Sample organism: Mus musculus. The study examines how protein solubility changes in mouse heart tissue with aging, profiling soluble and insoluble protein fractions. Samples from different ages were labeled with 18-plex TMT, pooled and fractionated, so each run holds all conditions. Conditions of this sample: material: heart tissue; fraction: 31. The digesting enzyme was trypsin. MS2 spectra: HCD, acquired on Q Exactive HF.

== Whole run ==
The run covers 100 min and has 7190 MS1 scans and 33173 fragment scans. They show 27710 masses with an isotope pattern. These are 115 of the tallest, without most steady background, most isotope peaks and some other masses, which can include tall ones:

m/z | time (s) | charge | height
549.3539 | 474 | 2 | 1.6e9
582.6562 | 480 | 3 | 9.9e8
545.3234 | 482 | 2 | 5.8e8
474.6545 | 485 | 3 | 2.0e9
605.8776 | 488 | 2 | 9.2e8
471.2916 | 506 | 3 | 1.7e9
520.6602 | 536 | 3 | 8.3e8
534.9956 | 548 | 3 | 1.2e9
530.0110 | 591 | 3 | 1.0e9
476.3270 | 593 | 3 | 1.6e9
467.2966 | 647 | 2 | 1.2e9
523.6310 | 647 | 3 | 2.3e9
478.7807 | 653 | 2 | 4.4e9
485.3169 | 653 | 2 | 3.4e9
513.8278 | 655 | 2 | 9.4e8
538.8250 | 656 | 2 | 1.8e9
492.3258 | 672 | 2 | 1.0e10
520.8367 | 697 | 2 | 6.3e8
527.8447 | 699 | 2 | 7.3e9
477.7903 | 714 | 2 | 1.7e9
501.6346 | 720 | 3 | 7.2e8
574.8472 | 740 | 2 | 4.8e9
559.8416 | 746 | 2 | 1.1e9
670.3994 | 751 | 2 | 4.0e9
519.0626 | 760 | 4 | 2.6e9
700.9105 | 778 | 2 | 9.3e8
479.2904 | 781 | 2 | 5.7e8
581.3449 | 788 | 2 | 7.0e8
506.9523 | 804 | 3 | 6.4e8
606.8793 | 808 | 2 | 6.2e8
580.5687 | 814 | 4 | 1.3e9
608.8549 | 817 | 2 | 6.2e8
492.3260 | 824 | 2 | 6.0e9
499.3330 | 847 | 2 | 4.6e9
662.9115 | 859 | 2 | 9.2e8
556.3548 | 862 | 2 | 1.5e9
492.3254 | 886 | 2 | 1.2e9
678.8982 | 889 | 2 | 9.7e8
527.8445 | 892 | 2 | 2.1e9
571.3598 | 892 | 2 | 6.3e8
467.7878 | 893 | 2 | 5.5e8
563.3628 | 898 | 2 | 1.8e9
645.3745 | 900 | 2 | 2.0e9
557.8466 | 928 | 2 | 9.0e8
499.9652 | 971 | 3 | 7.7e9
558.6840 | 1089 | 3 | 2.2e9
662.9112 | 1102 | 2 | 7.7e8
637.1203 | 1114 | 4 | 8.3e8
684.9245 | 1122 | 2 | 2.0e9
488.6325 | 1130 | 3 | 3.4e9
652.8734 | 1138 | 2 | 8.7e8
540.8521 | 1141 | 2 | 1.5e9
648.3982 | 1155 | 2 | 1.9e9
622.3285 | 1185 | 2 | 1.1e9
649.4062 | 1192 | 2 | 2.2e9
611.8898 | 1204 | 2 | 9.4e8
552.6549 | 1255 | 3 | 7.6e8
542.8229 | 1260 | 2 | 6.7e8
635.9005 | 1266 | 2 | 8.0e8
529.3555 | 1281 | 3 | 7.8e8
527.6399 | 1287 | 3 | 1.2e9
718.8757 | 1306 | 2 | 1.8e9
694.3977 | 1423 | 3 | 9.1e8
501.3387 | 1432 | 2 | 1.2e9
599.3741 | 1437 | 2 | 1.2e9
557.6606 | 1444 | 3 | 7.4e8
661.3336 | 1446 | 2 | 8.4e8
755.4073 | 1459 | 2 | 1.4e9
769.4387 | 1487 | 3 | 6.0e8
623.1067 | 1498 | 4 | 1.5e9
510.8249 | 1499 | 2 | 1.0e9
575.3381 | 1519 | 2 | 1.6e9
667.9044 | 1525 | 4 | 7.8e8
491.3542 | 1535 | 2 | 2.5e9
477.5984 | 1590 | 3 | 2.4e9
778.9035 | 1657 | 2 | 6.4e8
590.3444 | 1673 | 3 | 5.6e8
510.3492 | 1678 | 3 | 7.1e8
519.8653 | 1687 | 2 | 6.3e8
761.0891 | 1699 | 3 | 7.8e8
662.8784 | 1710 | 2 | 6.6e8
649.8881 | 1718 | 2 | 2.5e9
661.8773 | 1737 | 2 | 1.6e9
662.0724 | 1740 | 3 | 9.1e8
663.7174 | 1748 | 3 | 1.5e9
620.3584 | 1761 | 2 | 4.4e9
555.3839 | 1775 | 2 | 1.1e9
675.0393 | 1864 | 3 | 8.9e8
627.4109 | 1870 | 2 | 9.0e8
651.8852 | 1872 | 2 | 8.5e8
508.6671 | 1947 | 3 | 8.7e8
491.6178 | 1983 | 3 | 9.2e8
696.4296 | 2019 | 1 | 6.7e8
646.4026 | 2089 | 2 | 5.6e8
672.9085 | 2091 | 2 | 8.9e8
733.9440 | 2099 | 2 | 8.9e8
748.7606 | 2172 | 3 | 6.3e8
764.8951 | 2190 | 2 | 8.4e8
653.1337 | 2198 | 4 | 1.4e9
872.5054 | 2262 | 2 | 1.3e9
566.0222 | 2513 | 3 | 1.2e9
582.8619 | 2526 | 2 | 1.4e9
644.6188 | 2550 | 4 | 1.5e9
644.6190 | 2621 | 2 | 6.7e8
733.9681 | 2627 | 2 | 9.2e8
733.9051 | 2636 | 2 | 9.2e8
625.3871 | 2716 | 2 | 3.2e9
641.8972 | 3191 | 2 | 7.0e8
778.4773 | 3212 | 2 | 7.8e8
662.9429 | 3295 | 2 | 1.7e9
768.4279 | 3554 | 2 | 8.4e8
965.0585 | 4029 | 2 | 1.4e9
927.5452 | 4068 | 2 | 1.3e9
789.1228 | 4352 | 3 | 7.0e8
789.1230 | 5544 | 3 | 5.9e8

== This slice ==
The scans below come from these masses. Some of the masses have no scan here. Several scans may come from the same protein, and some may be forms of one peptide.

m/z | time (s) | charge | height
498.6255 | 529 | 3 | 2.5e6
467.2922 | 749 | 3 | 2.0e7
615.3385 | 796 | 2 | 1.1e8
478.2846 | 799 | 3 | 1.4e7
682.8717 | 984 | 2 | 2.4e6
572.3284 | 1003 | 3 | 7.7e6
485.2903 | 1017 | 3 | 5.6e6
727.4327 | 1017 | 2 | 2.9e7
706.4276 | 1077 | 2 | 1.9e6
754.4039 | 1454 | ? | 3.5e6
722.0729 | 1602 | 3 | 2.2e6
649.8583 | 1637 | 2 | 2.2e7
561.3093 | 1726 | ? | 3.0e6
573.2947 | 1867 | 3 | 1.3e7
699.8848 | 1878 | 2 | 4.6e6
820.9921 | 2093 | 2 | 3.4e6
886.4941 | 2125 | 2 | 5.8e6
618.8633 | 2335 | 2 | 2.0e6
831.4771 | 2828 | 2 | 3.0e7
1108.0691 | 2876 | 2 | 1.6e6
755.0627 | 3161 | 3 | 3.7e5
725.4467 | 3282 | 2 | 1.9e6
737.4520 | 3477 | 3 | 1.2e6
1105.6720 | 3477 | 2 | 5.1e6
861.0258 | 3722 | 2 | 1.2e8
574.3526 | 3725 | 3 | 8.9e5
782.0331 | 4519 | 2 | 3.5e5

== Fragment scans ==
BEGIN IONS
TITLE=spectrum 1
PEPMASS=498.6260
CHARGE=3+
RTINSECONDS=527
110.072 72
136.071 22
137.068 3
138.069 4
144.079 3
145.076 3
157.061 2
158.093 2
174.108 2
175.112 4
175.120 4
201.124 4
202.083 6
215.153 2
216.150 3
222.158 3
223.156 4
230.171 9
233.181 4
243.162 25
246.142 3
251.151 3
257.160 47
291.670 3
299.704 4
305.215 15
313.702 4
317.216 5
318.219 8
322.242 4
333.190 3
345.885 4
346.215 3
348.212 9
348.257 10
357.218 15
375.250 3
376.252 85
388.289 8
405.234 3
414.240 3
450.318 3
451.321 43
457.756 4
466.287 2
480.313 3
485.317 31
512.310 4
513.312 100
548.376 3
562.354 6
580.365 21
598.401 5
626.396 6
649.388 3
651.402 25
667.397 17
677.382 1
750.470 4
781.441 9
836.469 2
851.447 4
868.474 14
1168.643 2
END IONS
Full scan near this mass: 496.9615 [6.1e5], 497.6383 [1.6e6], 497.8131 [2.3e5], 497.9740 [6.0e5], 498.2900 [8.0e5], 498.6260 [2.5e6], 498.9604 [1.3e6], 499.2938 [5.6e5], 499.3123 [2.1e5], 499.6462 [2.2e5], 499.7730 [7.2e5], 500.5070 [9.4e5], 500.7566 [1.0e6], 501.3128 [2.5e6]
Annotation:
  451.32 y1
  580.37 y2
  667.40 y3
  781.44 y4
  868.47 y5
  376.25 b1
  513.31 b2
  257.16 b2++
  626.40 b3
  313.70 b3++
  357.22 b4++
  414.24 b5++
  457.76 b6++
  562.35 y2-H2O
  649.39 y3-H2O
  851.45 y5-NH3
  348.21 b4-H2O++
  405.23 b5-H2O++
  348.26 a1
  485.32 a2
  598.40 a3
  201.12 IS internal
  202.08 SN internal
  223.16 HI-CO internal
  251.15 HI internal
  110.07 imm H
  305.22 cleaved tag
Peptide: (tmtpro)-AHISNSEK(tmtpro)
Estimated confidence: confident, 99%
Could also be: none in contention
Protein: Integrator complex subunit 13 (IntS13, Q8QZV7)

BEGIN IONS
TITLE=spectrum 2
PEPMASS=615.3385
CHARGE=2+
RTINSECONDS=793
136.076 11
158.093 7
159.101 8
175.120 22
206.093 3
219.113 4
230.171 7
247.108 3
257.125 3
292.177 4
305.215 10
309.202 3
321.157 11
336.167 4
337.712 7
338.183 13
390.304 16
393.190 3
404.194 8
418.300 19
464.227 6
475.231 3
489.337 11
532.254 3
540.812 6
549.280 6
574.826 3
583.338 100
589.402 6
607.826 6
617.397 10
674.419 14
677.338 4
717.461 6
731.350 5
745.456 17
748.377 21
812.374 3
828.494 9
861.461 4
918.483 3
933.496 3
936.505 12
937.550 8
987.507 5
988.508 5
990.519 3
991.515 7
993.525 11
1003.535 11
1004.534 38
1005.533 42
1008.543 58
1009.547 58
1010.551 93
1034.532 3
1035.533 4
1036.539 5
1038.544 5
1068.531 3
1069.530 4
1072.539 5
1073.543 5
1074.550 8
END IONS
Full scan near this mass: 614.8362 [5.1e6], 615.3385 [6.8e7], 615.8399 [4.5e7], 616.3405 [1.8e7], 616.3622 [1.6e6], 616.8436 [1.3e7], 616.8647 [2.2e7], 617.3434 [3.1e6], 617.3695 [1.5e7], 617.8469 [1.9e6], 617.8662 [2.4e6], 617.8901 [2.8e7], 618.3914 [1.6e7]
Annotation:
  175.12 y1
  338.18 y2
  812.37 y7
  418.30 b1
  489.34 b2
  617.40 b3
  674.42 b4
  745.46 b5
  158.09 y1-NH3
  321.16 y2-NH3
  549.28 y5-CH4SO
  677.34 y6-CH4SO
  748.38 y7-CH4SO
  828.49 b6-CH4SO
  390.30 a1
  589.40 a3
  717.46 a5
  583.34 precursor-CH4SO++
  257.13 AQG internal
  136.08 imm Y
  305.22 cleaved tag
Peptide: (tmtpro)-IAQGAM(ox)YR
Estimated confidence: confident, 99%
Could also be: none in contention
Protein: Annexin A6 (Anxa6, P14824)

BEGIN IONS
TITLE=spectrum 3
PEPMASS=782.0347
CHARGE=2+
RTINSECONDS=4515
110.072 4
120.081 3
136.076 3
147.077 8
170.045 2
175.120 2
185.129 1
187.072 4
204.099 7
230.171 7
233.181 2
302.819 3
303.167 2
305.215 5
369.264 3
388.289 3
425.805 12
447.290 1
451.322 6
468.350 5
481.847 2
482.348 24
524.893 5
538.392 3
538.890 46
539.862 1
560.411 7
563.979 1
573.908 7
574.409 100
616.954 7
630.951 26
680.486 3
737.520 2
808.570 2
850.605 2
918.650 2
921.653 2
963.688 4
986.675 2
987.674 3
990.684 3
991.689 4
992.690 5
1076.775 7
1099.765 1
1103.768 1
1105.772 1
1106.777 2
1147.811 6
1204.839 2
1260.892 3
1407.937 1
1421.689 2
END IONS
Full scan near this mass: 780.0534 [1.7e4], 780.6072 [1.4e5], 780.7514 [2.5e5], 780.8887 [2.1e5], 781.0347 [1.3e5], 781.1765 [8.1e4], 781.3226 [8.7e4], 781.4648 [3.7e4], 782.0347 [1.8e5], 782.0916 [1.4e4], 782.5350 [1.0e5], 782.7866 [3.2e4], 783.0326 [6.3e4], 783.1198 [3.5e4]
Annotation:
  147.08 y1
  204.10 y2
  303.17 y3
  737.52 b1
  850.61 b2
  963.69 b3
  1076.78 b4
  538.89 b4++
  1147.81 b5
  574.41 b5++
  1260.89 b6
  630.95 b6++
  680.49 b7++
  187.07 y2-NH3
  185.13 LA internal
  305.22 cleaved tag
Peptide: (tmtpro)-K(tmtpro)LLLAIVGQ
Estimated confidence: probable, 95%
Could also be: none in contention
Protein: Annexin A7 (Anxa7, Q07076)

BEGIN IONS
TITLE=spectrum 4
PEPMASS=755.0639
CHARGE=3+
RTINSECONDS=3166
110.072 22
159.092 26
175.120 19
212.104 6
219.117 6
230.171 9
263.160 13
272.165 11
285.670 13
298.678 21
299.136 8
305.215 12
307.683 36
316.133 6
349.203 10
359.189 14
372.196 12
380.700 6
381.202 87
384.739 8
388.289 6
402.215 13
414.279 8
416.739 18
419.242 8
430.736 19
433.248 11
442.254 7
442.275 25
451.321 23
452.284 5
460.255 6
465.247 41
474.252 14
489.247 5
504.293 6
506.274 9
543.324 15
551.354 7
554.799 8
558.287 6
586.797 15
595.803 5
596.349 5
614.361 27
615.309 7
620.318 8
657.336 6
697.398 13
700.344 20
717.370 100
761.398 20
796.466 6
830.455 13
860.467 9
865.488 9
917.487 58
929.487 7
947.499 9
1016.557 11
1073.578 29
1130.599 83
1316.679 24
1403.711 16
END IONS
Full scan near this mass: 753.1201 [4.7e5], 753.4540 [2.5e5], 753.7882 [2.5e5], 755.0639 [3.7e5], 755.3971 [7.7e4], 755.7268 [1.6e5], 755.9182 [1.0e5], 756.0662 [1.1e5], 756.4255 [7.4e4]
Annotation:
  175.12 y1
  419.24 y3
  506.27 y4
  620.32 y5
  717.37 y6
  359.19 y6++
  830.46 y7
  917.49 y8
  1016.56 y9
  1073.58 y10
  1130.60 y11
  1316.68 y12
  1403.71 y13
  442.28 b1
  543.32 b2
  272.17 b2++
  614.36 b3
  307.68 b3++
  761.40 b4
  381.20 b4++
  860.47 b5
  430.74 b5++
  947.50 b6
  474.25 b6++
  595.80 b8++
  402.22 y3-NH3
  489.25 y4-NH3
  700.34 y6-NH3
  263.16 b2-H2O++
  596.35 b3-H2O
  298.68 b3-H2O++
  697.40 b4-CH4SO
  372.20 b4-H2O++
  796.47 b5-CH4SO
  929.49 b6-H2O
  465.25 b6-H2O++
  558.29 b7-H2O++
  586.80 b8-H2O++
  615.31 b9-H2O++
  414.28 a1
  212.10 PN internal
  299.14 PNS internal
  110.07 imm H
  159.09 imm W
  305.22 cleaved tag
Peptide: (tmtpro)-HTAM(ox)VSWGGVSIPNSPFR
Estimated confidence: confident, 99%
Could also be: none in contention
Protein: Filamin-A (Flna, Q8BTM8)

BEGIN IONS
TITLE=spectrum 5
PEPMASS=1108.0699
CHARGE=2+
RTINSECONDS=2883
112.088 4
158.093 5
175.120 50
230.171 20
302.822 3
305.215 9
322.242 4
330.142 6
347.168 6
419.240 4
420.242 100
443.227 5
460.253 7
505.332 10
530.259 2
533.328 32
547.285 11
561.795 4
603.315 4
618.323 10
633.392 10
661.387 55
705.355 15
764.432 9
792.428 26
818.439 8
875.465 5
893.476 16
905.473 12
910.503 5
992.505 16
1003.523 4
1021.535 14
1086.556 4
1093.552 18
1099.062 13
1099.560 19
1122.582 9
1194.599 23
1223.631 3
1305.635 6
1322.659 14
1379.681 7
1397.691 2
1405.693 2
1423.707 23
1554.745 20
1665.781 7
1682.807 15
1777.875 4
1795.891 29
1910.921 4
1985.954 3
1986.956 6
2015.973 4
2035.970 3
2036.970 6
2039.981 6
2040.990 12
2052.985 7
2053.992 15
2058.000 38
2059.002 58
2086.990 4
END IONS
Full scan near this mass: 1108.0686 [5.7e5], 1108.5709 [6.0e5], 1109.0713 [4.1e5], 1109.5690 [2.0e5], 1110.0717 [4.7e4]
Annotation:
  175.12 y1
  347.17 y3
  460.25 y4
  547.29 y5
  618.32 y6
  705.36 y7
  818.44 y8
  905.47 y9
  992.51 y10
  1093.55 y11
  1194.60 y12
  1322.66 y13
  1423.71 y14
  1554.75 y15
  1682.81 y16
  1795.89 y17
  420.24 b1
  533.33 b2
  661.39 b3
  792.43 b4
  893.48 b5
  1021.54 b6
  1122.58 b7
  1223.63 b8
  1397.69 b10
  158.09 y1-NH3
  330.14 y3-NH3
  443.23 y4-NH3
  530.26 y5-NH3
  1305.64 y13-NH3
  1405.69 y14-H2O
  1665.78 y16-NH3
  1777.88 y17-H2O
  875.47 b5-H2O
  1003.52 b6-H2O
  1379.68 b10-H2O
  505.33 a2
  633.39 a3
  764.43 a4
  1099.06 precursor-H2O++
  1099.56 precursor-NH3++
  112.09 imm R-NH3
  305.22 cleaved tag
Peptide: (tmtpro)-DIQMTQTTSSLSASLGDR
Estimated confidence: confident, 99%
Could also be: none in contention
Protein: Ig kappa chain V-V region MOPC 173 (P01643)

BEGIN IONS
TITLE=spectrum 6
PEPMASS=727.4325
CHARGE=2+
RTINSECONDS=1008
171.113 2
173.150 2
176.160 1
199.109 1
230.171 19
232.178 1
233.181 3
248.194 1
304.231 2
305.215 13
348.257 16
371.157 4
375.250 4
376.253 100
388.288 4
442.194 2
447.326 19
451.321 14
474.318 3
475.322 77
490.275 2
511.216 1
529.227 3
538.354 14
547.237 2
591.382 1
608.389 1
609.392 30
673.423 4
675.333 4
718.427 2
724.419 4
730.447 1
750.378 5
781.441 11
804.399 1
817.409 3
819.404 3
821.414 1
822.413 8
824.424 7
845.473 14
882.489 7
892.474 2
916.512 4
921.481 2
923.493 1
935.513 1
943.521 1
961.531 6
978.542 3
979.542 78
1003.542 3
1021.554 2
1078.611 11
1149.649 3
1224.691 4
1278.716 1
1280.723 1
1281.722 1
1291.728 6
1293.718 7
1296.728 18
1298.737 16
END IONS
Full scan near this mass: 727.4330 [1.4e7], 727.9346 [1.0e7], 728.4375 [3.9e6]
Annotation:
  451.32 y1
  538.35 y2
  609.39 y3
  724.42 y4
  781.44 y5
  882.49 y6
  979.54 y7
  490.28 y7++
  1078.61 y8
  376.25 b1
  475.32 b2
  673.42 b4
  730.45 b5
  845.47 b6
  916.51 b7
  1003.54 b8
  591.38 y3-H2O
  961.53 y7-H2O
  348.26 a1
  447.33 a2
  718.43 precursor-H2O++
  171.11 PT-CO internal
  199.11 PT internal
  371.16 PTGD internal
  442.19 PTGDA internal
  529.23 PTGDAS internal
  305.22 cleaved tag
Peptide: (tmtpro)-AVPTGDASK(tmtpro)
Estimated confidence: confident, 99%
Could also be: none in contention
Protein: Filamin-A (Flna, Q8BTM8)

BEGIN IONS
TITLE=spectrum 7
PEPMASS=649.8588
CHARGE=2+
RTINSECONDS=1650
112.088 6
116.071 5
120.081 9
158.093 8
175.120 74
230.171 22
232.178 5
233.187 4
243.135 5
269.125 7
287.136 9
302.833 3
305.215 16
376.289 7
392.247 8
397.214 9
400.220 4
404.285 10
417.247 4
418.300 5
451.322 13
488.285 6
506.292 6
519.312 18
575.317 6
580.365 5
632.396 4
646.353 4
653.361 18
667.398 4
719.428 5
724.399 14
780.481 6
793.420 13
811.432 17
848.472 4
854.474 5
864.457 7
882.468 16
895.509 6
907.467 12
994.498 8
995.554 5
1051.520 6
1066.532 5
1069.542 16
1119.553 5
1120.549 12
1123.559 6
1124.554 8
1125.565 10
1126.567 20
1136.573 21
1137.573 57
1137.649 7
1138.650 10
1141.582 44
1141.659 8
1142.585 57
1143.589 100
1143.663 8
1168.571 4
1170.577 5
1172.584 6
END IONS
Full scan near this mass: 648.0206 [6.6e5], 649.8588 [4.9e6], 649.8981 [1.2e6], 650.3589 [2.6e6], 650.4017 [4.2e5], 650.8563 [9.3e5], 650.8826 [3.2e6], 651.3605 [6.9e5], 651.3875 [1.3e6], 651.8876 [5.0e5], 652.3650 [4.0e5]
Annotation:
  175.12 y1
  417.25 y3
  488.29 y4
  575.32 y5
  646.35 y6
  793.42 y7
  397.21 y7++
  907.47 y9
  392.25 b1
  506.29 b3
  653.36 b4
  724.40 b5
  811.43 b6
  882.47 b7
  995.55 b8
  158.09 y1-NH3
  287.14 y2-NH3
  400.22 y3-NH3
  864.46 b7-H2O
  854.47 a7
  112.09 imm R-NH3
  120.08 imm F
  305.22 cleaved tag
Peptide: (tmtpro)-SGGFASALER
Estimated confidence: confident, 99%
Could also be: none in contention
Protein: Small ribosomal subunit protein bS1m (Mrps28, Q9CY16)

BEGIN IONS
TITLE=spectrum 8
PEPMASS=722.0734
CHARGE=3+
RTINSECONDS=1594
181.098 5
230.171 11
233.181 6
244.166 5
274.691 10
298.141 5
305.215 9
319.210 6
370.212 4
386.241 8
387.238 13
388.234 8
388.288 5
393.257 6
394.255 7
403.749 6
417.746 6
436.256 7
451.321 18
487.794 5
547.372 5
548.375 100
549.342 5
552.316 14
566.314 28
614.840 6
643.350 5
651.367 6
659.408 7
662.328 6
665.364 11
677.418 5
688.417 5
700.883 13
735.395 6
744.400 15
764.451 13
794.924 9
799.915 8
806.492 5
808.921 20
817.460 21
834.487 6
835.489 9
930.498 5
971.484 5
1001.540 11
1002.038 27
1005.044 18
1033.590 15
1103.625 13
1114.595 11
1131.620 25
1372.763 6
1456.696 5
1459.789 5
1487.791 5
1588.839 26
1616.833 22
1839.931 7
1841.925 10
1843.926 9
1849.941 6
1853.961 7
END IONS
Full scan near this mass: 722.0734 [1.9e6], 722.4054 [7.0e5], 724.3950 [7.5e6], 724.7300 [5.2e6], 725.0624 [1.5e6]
Annotation:
  451.32 y1
  548.38 y2
  274.69 y2++
  677.42 y3
  764.45 y4
  835.49 y5
  1033.59 y7
  436.26 b1
  549.34 b2
  834.49 b4
  417.75 b4++
  1131.62 b7
  566.31 b7++
  614.84 b8++
  665.36 b9++
  700.88 b10++
  1487.79 b11
  744.40 b11++
  1616.83 b12
  808.92 b12++
  659.41 y3-H2O
  688.42 b3-NH3
  817.46 b4-NH3
  1114.60 b7-NH3
  735.40 b11-H2O++
  799.92 b12-H2O++
  806.49 a4
  1103.63 a7
  1459.79 a11
  1588.84 a12
  298.14 EPA internal
  305.22 cleaved tag
Peptide: (tmtpro)-MLREPAEPTASEPK(tmtpro)
Estimated confidence: confident, 99%
Could also be: none in contention
Protein: PDZ and LIM domain protein 4 (Pdlim4, P70271)

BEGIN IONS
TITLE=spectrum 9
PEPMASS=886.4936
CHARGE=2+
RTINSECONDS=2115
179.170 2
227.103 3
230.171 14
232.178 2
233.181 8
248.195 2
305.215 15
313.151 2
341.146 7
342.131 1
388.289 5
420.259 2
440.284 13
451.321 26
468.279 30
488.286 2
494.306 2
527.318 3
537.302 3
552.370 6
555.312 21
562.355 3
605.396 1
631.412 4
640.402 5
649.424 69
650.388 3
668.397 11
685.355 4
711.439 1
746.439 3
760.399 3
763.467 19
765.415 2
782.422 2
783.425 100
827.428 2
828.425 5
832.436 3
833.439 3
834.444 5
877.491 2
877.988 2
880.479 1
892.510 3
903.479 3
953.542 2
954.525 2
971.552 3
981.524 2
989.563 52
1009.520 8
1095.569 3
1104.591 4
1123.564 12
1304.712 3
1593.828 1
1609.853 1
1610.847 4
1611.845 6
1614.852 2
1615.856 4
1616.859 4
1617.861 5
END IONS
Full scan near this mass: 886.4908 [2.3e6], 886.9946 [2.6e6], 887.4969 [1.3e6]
Annotation:
  451.32 y1
  552.37 y2
  649.42 y3
  763.47 y4
  892.51 y5
  989.56 y6
  1104.59 y7
  1304.71 y9
  468.28 b1
  555.31 b2
  668.40 b3
  783.43 b4
  880.48 b5
  1009.52 b6
  1123.56 b7
  631.41 y3-H2O
  746.44 y4-NH3
  971.55 y6-H2O
  537.30 b2-H2O
  650.39 b3-H2O
  765.42 b4-H2O
  440.28 a1
  527.32 a2
  640.40 a3
  981.52 a6
  1095.57 a7
  877.49 precursor-H2O++
  877.99 precursor-NH3++
  227.10 PE internal
  313.15 NPT internal
  341.15 PEN internal
  342.13 DPE internal
  305.22 cleaved tag
Peptide: (tmtpro)-YSLDPENPTK(tmtpro)
Estimated confidence: confident, 99%
Could also be: none in contention
Protein: Large ribosomal subunit protein uL22 (Rpl17, Q9CPR4)

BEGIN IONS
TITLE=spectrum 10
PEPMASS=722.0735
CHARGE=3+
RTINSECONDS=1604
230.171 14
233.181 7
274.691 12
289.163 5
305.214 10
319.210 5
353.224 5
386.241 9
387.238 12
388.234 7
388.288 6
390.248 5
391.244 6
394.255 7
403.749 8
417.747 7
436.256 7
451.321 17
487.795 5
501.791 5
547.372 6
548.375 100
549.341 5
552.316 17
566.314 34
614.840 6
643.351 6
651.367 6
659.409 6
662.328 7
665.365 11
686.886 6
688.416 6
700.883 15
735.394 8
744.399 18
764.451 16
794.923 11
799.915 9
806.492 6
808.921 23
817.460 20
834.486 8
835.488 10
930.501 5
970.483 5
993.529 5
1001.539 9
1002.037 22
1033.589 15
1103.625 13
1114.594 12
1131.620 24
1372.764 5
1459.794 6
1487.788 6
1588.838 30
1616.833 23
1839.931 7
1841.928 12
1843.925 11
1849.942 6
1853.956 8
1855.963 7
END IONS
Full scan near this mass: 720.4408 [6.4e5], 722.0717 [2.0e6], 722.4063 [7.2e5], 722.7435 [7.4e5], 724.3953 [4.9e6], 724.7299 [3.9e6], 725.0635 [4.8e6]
Same precursor as scan 8 and at about the same time. Recurring here: that scan's b12, b12++, y1, y2, y2++, y4, y5 and y7.
Annotation:
  451.32 y1
  548.38 y2
  274.69 y2++
  764.45 y4
  835.49 y5
  1033.59 y7
  436.26 b1
  549.34 b2
  353.22 b3++
  834.49 b4
  417.75 b4++
  501.79 b6++
  1131.62 b7
  566.31 b7++
  614.84 b8++
  665.37 b9++
  700.88 b10++
  1487.79 b11
  744.40 b11++
  1616.83 b12
  808.92 b12++
  659.41 y3-H2O
  688.42 b3-NH3
  817.46 b4-NH3
  1114.59 b7-NH3
  735.39 b11-H2O++
  799.92 b12-H2O++
  806.49 a4
  1103.63 a7
  1459.79 a11
  1588.84 a12
  305.21 cleaved tag
Peptide: (tmtpro)-MLREPAEPTASEPK(tmtpro)
Estimated confidence: confident, 99%
Could also be: none in contention
Protein: PDZ and LIM domain protein 4 (Pdlim4, P70271)

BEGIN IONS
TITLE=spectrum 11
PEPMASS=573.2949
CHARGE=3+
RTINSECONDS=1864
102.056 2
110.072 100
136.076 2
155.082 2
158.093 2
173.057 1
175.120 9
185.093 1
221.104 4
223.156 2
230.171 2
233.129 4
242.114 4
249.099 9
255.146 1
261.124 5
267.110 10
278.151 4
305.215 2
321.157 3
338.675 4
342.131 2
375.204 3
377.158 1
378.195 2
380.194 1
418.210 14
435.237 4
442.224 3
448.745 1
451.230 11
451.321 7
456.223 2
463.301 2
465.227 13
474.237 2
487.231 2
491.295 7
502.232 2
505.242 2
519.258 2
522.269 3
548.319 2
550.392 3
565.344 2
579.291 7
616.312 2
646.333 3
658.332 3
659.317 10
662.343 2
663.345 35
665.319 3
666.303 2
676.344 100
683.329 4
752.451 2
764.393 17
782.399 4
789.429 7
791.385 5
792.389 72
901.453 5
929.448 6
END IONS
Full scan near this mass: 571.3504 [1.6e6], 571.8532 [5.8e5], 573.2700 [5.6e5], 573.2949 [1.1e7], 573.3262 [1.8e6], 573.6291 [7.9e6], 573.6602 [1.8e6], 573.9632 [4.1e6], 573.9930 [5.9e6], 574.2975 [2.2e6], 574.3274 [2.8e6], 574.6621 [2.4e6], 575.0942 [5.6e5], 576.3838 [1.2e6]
Annotation:
  175.12 y1
  435.24 y3
  522.27 y4
  579.29 y5
  676.34 y6
  338.68 y6++
  789.43 y7
  491.30 b1
  548.32 b2
  663.35 b3
  792.39 b4
  929.45 b5
  465.23 b5++
  158.09 y1-NH3
  321.16 y2-NH3
  418.21 y3-NH3
  505.24 y4-NH3
  658.33 y6-H2O
  659.32 y6-NH3
  456.22 b5-H2O++
  463.30 a1
  764.39 a4
  901.45 a5
  155.08 PG internal
  173.06 GD internal
  185.09 SP internal
  233.13 PY-CO internal
  242.11 PGS internal
  249.10 EH-H2O internal
  261.12 PY internal
  267.11 EH internal
  380.19 EHI internal
  502.23 PGSPY internal
  102.06 imm E
  110.07 imm H
  136.08 imm Y
  305.22 cleaved tag
Peptide: (tmtpro)-WGDEHIPGSPYR
Estimated confidence: confident, 99%
Could also be: none in contention
Protein: Filamin-A (Flna, Q8BTM8)

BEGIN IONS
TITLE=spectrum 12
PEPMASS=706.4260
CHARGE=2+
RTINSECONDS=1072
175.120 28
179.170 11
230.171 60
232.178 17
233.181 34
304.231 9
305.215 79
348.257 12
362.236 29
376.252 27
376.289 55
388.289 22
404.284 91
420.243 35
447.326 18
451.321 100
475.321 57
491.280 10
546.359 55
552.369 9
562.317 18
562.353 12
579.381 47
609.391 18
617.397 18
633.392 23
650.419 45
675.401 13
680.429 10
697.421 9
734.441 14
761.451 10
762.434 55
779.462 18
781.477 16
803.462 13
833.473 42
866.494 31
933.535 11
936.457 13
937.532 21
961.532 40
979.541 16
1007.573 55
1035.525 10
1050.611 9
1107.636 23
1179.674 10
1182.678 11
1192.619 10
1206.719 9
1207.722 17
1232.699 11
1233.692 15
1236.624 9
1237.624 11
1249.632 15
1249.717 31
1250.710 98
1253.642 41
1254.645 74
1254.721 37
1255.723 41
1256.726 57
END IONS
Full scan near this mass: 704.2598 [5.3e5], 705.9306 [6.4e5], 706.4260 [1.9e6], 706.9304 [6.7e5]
Annotation:
  451.32 y1
  579.38 y2
  650.42 y3
  779.46 y4
  866.49 y5
  937.53 y6
  1050.61 y7
  362.24 b1
  475.32 b2
  546.36 b3
  633.39 b4
  762.43 b5
  833.47 b6
  961.53 b7
  562.35 y2-NH3
  761.45 y4-H2O
  447.33 a2
  734.44 a5
  933.54 a7
  697.42 precursor-H2O++
  305.22 cleaved tag
Peptide: (tmtpro)-GLASEAQK(tmtpro)
Estimated confidence: confident, 99%
Could also be: none in contention
Protein: Muscular LMNA-interacting protein (Mlip, Q5FW52)

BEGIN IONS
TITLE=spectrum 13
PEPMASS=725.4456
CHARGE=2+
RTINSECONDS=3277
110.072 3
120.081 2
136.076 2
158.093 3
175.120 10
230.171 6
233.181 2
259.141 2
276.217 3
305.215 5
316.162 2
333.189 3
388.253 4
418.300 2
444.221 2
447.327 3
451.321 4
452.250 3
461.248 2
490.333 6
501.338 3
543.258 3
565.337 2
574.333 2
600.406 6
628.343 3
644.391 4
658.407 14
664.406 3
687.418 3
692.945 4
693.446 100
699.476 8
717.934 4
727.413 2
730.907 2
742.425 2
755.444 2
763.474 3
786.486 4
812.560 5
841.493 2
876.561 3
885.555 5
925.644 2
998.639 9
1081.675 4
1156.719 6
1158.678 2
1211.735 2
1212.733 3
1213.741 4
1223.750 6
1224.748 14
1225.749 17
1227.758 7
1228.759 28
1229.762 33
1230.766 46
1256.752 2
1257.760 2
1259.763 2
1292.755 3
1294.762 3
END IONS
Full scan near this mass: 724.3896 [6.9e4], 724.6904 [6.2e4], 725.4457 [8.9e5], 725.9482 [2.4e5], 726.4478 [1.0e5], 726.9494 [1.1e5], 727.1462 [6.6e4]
Annotation:
  175.12 y1
  333.19 y3
  461.25 y4
  574.33 y5
  687.42 y6
  786.49 y7
  885.56 y8
  998.64 y9
  452.25 b1
  565.34 b2
  664.41 b3
  763.47 b4
  876.56 b5
  158.09 y1-NH3
  259.14 y2-NH3
  316.16 y3-NH3
  444.22 y4-NH3
  501.34 b2-CH4SO
  600.41 b3-CH4SO
  699.48 b4-CH4SO
  812.56 b5-CH4SO
  925.64 b6-CH4SO
  1156.72 b8-H2O
  1257.76 b9-H2O
  693.45 precursor-CH4SO++
  305.22 cleaved tag
Peptide: (tmtpro)-M(ox)LVVLLQGTR
Estimated confidence: confident, 99%
Could also be: none in contention
Protein: Annexin A6 (Anxa6, P14824)

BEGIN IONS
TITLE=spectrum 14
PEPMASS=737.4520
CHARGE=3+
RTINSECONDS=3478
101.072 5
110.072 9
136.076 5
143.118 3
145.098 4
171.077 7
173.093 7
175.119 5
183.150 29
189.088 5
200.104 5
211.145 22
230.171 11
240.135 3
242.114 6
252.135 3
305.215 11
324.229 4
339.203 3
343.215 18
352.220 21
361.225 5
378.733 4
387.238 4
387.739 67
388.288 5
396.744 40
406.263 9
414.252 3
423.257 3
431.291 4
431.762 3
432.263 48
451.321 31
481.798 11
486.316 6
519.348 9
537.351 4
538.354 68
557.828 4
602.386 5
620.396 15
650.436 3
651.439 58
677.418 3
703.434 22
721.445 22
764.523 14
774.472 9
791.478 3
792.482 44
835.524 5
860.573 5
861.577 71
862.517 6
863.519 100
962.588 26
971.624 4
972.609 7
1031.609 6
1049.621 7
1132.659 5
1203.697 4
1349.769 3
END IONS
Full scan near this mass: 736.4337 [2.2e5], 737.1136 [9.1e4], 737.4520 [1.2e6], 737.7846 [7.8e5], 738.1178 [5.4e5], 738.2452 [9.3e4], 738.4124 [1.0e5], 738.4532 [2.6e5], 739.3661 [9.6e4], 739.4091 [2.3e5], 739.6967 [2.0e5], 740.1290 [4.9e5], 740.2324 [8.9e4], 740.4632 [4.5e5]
Annotation:
  451.32 y1
  538.35 y2
  651.44 y3
  764.52 y4
  861.58 y5
  431.29 y5++
  406.26 b1
  519.35 b2
  620.40 b3
  721.45 b4
  792.48 b5
  863.52 b6
  962.59 b7
  1049.62 b8
  1349.77 b11
  971.62 y6-H2O
  972.61 y6-NH3
  486.32 y6-H2O++
  602.39 b3-H2O
  703.43 b4-H2O
  774.47 b5-H2O
  1031.61 b8-H2O
  1132.66 b9-H2O
  1203.70 b10-H2O
  835.52 a6
  145.10 TA-CO internal
  171.08 ST-H2O internal
  173.09 TA internal
  183.15 PI-CO internal
  189.09 ST internal
  200.10 AQ internal
  211.15 PI internal
  324.23 PIL internal
  339.20 QPI internal
  101.07 imm Q
  305.22 cleaved tag
Peptide: (tmtpro)-TLTTAAVSTAQPILSK(tmtpro)
Estimated confidence: confident, 99%
Could also be: none in contention
Protein: Perilipin-3 (Plin3, Q9DBG5)

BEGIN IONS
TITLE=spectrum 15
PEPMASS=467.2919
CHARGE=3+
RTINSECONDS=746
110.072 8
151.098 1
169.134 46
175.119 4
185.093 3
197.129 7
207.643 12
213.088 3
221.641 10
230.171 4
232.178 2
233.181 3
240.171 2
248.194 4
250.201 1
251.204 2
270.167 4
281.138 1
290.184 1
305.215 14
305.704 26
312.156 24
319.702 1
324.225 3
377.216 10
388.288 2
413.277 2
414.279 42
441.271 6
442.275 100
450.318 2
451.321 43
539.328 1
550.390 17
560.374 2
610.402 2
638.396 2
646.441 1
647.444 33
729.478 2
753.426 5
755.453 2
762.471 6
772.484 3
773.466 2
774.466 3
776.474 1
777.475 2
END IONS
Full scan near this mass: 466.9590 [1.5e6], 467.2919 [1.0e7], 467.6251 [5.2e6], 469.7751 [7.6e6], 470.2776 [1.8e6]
Annotation:
  451.32 y1
  550.39 y2
  647.44 y3
  324.23 y3++
  762.47 y4
  442.28 b1
  221.64 b1++
  539.33 b2
  270.17 b2++
  638.40 b3
  319.70 b3++
  753.43 b4
  377.22 b4++
  414.28 a1
  610.40 a3
  169.13 PV-CO internal
  185.09 DP-CO internal
  197.13 PV internal
  213.09 DP internal
  312.16 PVD internal
  110.07 imm H
  305.22 cleaved tag
Peptide: (tmtpro)-HPVDPVK(tmtpro)
Estimated confidence: confident, 99%
Could also be: none in contention
Protein: Splicing regulator ARVCF (Arvcf, P98203)

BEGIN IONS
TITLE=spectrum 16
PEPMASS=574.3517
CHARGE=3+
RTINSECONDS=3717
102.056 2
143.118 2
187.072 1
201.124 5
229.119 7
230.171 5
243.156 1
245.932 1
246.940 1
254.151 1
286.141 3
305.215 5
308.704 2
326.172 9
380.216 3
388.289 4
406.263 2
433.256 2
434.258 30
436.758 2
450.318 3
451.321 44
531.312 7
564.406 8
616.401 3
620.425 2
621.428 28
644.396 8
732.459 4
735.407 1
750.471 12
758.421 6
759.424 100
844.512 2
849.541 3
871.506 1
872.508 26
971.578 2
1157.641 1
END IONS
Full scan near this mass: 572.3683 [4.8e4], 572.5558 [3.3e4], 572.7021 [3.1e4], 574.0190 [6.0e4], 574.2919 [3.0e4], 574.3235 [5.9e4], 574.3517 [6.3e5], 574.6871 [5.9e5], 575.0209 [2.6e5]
Annotation:
  451.32 y1
  564.41 y2
  621.43 y3
  750.47 y4
  849.54 y5
  434.26 b1
  531.31 b2
  644.40 b3
  759.42 b4
  872.51 b5
  971.58 b6
  1157.64 b8
  732.46 y4-H2O
  406.26 a1
  616.40 a3
  844.51 a5
  187.07 EG internal
  201.12 ID-CO internal
  229.12 ID internal
  286.14 VEG internal
  326.17 PID internal
  102.06 imm E
  305.22 cleaved tag
Peptide: (tmtpro)-EPIDIVEGIK(tmtpro)
Estimated confidence: confident, 99%
Could also be: none in contention
Protein: Succinate--CoA ligase [ADP-forming] subunit beta, mitochondrial (Sucla2, Q9Z2I9)

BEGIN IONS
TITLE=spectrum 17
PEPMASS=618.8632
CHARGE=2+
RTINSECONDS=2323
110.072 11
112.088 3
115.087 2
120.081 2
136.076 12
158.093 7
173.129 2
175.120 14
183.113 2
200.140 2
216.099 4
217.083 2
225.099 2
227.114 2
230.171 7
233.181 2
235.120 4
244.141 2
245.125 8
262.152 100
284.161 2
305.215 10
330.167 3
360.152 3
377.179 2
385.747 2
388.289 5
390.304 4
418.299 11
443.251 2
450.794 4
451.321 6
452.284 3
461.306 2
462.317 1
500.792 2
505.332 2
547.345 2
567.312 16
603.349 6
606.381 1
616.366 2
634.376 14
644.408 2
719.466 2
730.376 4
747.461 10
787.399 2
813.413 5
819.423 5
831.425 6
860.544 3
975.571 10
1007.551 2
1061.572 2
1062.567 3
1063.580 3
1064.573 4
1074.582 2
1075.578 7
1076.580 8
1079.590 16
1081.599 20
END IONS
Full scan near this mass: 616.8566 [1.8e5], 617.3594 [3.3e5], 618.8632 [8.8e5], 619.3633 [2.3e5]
Annotation:
  175.12 y1
  262.15 y2
  377.18 y3
  603.35 y5
  819.42 y7
  418.30 b1
  505.33 b2
  634.38 b3
  747.46 b4
  860.54 b5
  975.57 b6
  158.09 y1-NH3
  244.14 y2-H2O
  245.13 y2-NH3
  360.15 y3-NH3
  616.37 b3-H2O
  390.30 a1
  606.38 a3
  719.47 a4
  217.08 SE internal
  330.17 SEI internal
  443.25 SEII internal
  112.09 imm R-NH3
  305.22 cleaved tag
Peptide: (tmtpro)-ISEIIDSR
Estimated confidence: confident, 99%
Could also be: none in contention
Protein: Phosphatidylinositol 3-kinase regulatory subunit alpha (Pik3r1, P26450)

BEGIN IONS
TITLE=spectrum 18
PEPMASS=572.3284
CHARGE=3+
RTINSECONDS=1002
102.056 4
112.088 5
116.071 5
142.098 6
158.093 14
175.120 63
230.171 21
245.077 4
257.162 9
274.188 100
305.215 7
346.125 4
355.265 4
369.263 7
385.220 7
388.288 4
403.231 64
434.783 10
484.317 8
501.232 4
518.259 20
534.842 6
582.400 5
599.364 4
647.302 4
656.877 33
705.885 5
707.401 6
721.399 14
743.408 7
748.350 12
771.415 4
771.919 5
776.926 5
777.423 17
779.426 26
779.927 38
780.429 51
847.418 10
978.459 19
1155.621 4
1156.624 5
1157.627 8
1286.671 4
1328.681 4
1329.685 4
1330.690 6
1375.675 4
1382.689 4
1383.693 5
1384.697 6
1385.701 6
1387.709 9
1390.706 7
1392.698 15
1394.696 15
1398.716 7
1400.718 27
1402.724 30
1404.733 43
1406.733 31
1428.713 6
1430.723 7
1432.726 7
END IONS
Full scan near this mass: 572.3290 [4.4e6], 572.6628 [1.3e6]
Annotation:
  175.12 y1
  274.19 y2
  403.23 y3
  518.26 y4
  647.30 y5
  748.35 y6
  847.42 y7
  978.46 y8
  369.26 b1++
  434.78 b2++
  484.32 b3++
  534.84 b4++
  599.36 b5++
  656.88 b6++
  721.40 b7++
  158.09 y1-NH3
  257.16 y2-NH3
  385.22 y3-H2O
  501.23 y4-NH3
  245.08 ED internal
  346.13 TED internal
  102.06 imm E
  112.09 imm R-NH3
  305.22 cleaved tag
Peptide: (tmtpro)-K(tmtpro)MVTEDEVR
Estimated confidence: confident, 99%
Could also be: none in contention
Protein: Large ribosomal subunit protein mL39 (Mrpl39, Q9JKF7)

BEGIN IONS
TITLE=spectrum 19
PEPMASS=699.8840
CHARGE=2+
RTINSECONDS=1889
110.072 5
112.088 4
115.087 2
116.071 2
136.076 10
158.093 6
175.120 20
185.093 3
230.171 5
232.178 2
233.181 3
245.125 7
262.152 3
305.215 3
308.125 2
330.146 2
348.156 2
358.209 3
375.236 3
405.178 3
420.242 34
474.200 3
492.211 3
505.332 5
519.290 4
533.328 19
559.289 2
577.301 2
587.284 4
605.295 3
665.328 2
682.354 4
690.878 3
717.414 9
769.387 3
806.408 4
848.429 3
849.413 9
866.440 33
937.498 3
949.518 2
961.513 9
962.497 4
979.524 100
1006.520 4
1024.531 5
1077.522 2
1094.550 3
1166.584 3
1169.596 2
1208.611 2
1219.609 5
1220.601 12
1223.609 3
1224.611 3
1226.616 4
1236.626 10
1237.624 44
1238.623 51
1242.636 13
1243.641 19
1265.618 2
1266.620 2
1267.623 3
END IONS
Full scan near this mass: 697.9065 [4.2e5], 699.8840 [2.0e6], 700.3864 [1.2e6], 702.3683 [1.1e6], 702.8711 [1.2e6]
Annotation:
  175.12 y1
  262.15 y2
  375.24 y3
  519.29 y5
  682.35 y6
  769.39 y7
  866.44 y8
  979.52 y9
  420.24 b1
  533.33 b2
  717.41 b4
  937.50 b6
  1024.53 b7
  158.09 y1-NH3
  245.13 y2-NH3
  358.21 y3-NH3
  665.33 y6-NH3
  848.43 y8-H2O
  849.41 y8-NH3
  961.51 y9-H2O
  962.50 y9-NH3
  1006.52 b7-H2O
  505.33 a2
  690.88 precursor-H2O++
  185.09 PS internal
  308.13 SYG internal
  330.15 PSY-H2O internal
  348.16 PSY internal
  405.18 PSYG internal
  492.21 PSYGS internal
  605.30 PSYGSL internal
  112.09 imm R-NH3
  136.08 imm Y
  305.22 cleaved tag
Peptide: (tmtpro)-DIPSYGSLSR
Estimated confidence: confident, 99%
Could also be: none in contention
Protein: Splicing regulator ARVCF (Arvcf, P98203)

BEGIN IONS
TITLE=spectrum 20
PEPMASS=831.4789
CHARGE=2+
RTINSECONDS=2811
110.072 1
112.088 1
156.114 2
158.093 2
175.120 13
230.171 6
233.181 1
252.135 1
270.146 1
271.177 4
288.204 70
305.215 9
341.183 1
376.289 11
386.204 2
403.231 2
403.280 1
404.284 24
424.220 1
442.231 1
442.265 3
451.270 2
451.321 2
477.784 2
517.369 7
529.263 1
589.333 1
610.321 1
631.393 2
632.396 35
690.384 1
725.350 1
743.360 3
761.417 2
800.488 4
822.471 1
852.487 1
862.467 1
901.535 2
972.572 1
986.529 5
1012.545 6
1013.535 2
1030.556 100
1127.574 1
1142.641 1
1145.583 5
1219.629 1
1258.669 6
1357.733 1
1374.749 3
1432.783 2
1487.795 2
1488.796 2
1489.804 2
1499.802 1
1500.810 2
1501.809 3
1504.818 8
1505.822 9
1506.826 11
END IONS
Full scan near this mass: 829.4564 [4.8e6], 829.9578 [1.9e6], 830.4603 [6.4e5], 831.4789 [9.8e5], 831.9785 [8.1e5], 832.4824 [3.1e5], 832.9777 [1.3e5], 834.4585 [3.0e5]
Annotation:
  175.12 y1
  288.20 y2
  403.23 y3
  589.33 y5
  690.38 y6
  761.42 y7
  862.47 y8
  1030.56 y10
  1145.58 y11
  1258.67 y12
  404.28 b1
  517.37 b2
  632.40 b3
  800.49 b5
  901.54 b6
  972.57 b7
  1374.75 b11
  158.09 y1-NH3
  271.18 y2-NH3
  386.20 y3-NH3
  1012.55 y10-H2O
  1013.54 y10-NH3
  1127.57 y11-H2O
  1142.64 b9-H2O
  376.29 a1
  822.47 precursor-H2O++
  252.14 PAT-H2O internal
  270.15 PAT internal
  341.18 PATA internal
  442.23 PATAT internal
  529.26 PATATS internal
  112.09 imm R-NH3
  305.22 cleaved tag
Peptide: (tmtpro)-VIDPATATSVDLR
Estimated confidence: confident, 99%
Could also be: none in contention
Protein: T-complex protein 1 subunit delta (Cct4, P80315)

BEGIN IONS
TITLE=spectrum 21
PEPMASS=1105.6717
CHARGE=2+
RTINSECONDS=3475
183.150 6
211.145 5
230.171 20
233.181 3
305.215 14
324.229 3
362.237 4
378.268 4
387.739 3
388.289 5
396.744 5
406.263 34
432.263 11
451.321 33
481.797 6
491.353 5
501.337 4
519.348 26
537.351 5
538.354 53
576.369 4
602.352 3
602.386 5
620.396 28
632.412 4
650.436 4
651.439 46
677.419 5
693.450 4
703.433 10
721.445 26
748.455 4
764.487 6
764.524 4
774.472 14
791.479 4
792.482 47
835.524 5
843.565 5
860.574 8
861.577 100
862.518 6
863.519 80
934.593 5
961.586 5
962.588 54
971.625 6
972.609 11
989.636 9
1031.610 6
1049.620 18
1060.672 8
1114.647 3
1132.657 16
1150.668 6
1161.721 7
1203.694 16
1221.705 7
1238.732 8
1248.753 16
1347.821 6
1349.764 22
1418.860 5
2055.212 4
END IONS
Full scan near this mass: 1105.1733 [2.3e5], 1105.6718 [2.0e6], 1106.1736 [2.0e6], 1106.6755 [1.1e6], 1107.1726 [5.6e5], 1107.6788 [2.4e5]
Same neutral mass as scan 14, at another charge and at about the same time. Recurring here: that scan's b7, b8, b11, y1, y2, y3, y4 and y5.
Annotation:
  451.32 y1
  538.35 y2
  651.44 y3
  764.52 y4
  861.58 y5
  989.64 y6
  1060.67 y7
  1161.72 y8
  1248.75 y9
  1347.82 y10
  1418.86 y11
  406.26 b1
  519.35 b2
  620.40 b3
  721.45 b4
  792.48 b5
  863.52 b6
  962.59 b7
  1049.62 b8
  1150.67 b9
  1221.71 b10
  1349.76 b11
  843.57 y5-H2O
  971.63 y6-H2O
  972.61 y6-NH3
  501.34 b2-H2O
  602.39 b3-H2O
  703.43 b4-H2O
  774.47 b5-H2O
  1031.61 b8-H2O
  1132.66 b9-H2O
  1203.69 b10-H2O
  378.27 a1
  491.35 a2
  693.45 a4
  764.49 a5
  835.52 a6
  934.59 a7
  183.15 PI-CO internal
  211.15 PI internal
  324.23 PIL internal
  305.22 cleaved tag
Peptide: (tmtpro)-TLTTAAVSTAQPILSK(tmtpro)
Estimated confidence: confident, 99%
Could also be: none in contention
Protein: Perilipin-3 (Plin3, Q9DBG5)

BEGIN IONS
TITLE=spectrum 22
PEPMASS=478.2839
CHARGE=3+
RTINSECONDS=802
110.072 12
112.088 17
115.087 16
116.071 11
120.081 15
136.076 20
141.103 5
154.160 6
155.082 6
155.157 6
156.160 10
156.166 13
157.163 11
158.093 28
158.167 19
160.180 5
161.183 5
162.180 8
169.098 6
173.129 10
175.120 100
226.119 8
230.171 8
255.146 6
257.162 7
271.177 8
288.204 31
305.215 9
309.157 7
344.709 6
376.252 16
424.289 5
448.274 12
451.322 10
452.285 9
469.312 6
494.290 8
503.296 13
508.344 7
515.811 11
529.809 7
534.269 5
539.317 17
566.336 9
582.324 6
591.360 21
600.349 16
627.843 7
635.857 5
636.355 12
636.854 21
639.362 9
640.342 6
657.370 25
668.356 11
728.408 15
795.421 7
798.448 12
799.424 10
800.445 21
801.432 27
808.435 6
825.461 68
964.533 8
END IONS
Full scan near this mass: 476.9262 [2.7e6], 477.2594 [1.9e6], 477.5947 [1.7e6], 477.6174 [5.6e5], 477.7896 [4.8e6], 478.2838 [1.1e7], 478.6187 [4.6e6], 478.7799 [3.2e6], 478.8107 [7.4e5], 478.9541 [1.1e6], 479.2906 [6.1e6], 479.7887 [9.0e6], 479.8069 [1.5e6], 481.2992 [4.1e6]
Annotation:
  175.12 y1
  503.30 y5
  600.35 y6
  657.37 y7
  728.41 y8
  825.46 y9
  452.29 b1
  494.29 b7++
  529.81 b8++
  158.09 y1-NH3
  257.16 y2-NH3
  639.36 y7-H2O
  640.34 y7-NH3
  808.44 y9-NH3
  964.53 y10-NH3
  591.36 b2-NH3
  344.71 b3-NH3++
  424.29 a1
  141.10 PA-CO internal
  155.08 GP internal
  169.10 PA internal
  226.12 PAG internal
  112.09 imm R-NH3
  120.08 imm F
  305.22 cleaved tag
Peptide: (tmtpro)-FRPAGPGATVR
Estimated confidence: confident, 99%
Could also be: none in contention
Protein: GPI-linked NAD(P)(+)--arginine ADP-ribosyltransferase 1 (Art1, Q60935)

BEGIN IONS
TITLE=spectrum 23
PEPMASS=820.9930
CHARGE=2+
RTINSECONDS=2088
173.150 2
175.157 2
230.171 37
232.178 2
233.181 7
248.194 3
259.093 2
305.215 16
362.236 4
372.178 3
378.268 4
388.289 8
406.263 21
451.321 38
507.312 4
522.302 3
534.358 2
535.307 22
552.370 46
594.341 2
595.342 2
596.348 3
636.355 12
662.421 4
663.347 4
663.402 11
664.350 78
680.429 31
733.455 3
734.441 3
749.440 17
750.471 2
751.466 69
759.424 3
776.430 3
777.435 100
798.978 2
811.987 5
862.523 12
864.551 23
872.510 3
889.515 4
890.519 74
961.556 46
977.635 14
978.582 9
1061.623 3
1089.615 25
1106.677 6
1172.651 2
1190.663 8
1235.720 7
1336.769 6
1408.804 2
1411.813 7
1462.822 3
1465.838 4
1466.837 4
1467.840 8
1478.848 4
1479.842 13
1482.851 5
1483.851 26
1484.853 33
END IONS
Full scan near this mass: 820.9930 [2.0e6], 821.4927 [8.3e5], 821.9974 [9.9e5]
Annotation:
  451.32 y1
  552.37 y2
  680.43 y3
  751.47 y4
  864.55 y5
  977.64 y6
  1106.68 y7
  1235.72 y8
  406.26 b1
  535.31 b2
  664.35 b3
  777.44 b4
  890.52 b5
  961.56 b6
  1089.62 b7
  1190.66 b8
  534.36 y2-H2O
  662.42 y3-H2O
  663.40 y3-NH3
  733.46 y4-H2O
  734.44 y4-NH3
  759.42 b4-H2O
  872.51 b5-H2O
  1172.65 b8-H2O
  378.27 a1
  507.31 a2
  636.36 a3
  749.44 a4
  862.52 a5
  1061.62 a7
  811.99 precursor-H2O++
  259.09 EE internal
  372.18 EEL internal
  305.22 cleaved tag
Peptide: (tmtpro)-TEELIAQTK(tmtpro)
Estimated confidence: confident, 99%
Could also be: none in contention
Protein: Neurolysin, mitochondrial (Nln, Q91YP2)

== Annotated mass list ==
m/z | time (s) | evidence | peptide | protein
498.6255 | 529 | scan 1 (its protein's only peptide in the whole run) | (tmtpro)-AHISNSEK(tmtpro) | IntS13 (rests on one peptide)
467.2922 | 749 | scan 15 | (tmtpro)-HPVDPVK(tmtpro) | Arvcf
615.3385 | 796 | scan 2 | (tmtpro)-IAQGAM(ox)YR | Anxa6
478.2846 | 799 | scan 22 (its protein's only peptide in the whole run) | (tmtpro)-FRPAGPGATVR | Art1 (rests on one peptide)
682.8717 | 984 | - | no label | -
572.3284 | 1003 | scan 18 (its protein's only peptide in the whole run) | (tmtpro)-K(tmtpro)MVTEDEVR | Mrpl39 (rests on one peptide)
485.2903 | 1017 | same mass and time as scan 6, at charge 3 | (tmtpro)-AVPTGDASK(tmtpro) | Flna
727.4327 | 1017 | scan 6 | (tmtpro)-AVPTGDASK(tmtpro) | Flna
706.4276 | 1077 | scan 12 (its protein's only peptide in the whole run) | (tmtpro)-GLASEAQK(tmtpro) | Mlip (rests on one peptide)
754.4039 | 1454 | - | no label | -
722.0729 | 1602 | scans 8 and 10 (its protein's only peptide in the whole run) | (tmtpro)-MLREPAEPTASEPK(tmtpro) | Pdlim4 (rests on one peptide)
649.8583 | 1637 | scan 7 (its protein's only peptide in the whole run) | (tmtpro)-SGGFASALER | Mrps28 (rests on one peptide)
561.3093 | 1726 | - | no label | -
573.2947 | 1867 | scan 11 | (tmtpro)-WGDEHIPGSPYR | Flna
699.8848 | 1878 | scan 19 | (tmtpro)-DIPSYGSLSR | Arvcf
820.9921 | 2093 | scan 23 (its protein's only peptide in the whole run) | (tmtpro)-TEELIAQTK(tmtpro) | Nln (rests on one peptide)
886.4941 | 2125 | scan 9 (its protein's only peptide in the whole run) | (tmtpro)-YSLDPENPTK(tmtpro) | Rpl17 (rests on one peptide)
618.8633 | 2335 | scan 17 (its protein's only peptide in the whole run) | (tmtpro)-ISEIIDSR | Pik3r1 (rests on one peptide)
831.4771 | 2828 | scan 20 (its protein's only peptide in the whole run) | (tmtpro)-VIDPATATSVDLR | Cct4 (rests on one peptide)
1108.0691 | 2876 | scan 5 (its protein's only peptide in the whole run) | (tmtpro)-DIQMTQTTSSLSASLGDR | Ig kappa chain V-V region MOPC 173 (P01643) (rests on one peptide)
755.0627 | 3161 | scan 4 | (tmtpro)-HTAM(ox)VSWGGVSIPNSPFR | Flna
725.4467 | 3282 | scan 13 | (tmtpro)-M(ox)LVVLLQGTR | Anxa6
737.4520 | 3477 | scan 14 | (tmtpro)-TLTTAAVSTAQPILSK(tmtpro) | Plin3
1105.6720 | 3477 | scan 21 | (tmtpro)-TLTTAAVSTAQPILSK(tmtpro) | Plin3
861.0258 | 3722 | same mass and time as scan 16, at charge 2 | (tmtpro)-EPIDIVEGIK(tmtpro) | Sucla2
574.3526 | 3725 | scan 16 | (tmtpro)-EPIDIVEGIK(tmtpro) | Sucla2
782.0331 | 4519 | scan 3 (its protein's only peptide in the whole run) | (tmtpro)-K(tmtpro)LLLAIVGQ | Anxa7 (rests on one peptide)

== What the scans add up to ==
- Scans 2 and 13: 2 peptides of Annexin A6 (Anxa6, P14824). These scans cover residues 4-11 and 157-166 of its 673 residues.
- Scans 4, 6 and 11: 3 peptides of Filamin-A (Flna, Q8BTM8). These scans cover residues 743-760, 1636-1644 and 2632-2643 of its 2647 residues.
- Scans 15 and 19: 2 peptides of Splicing regulator ARVCF (Arvcf, P98203). These scans cover residues 199-208 and 371-377 of its 962 residues.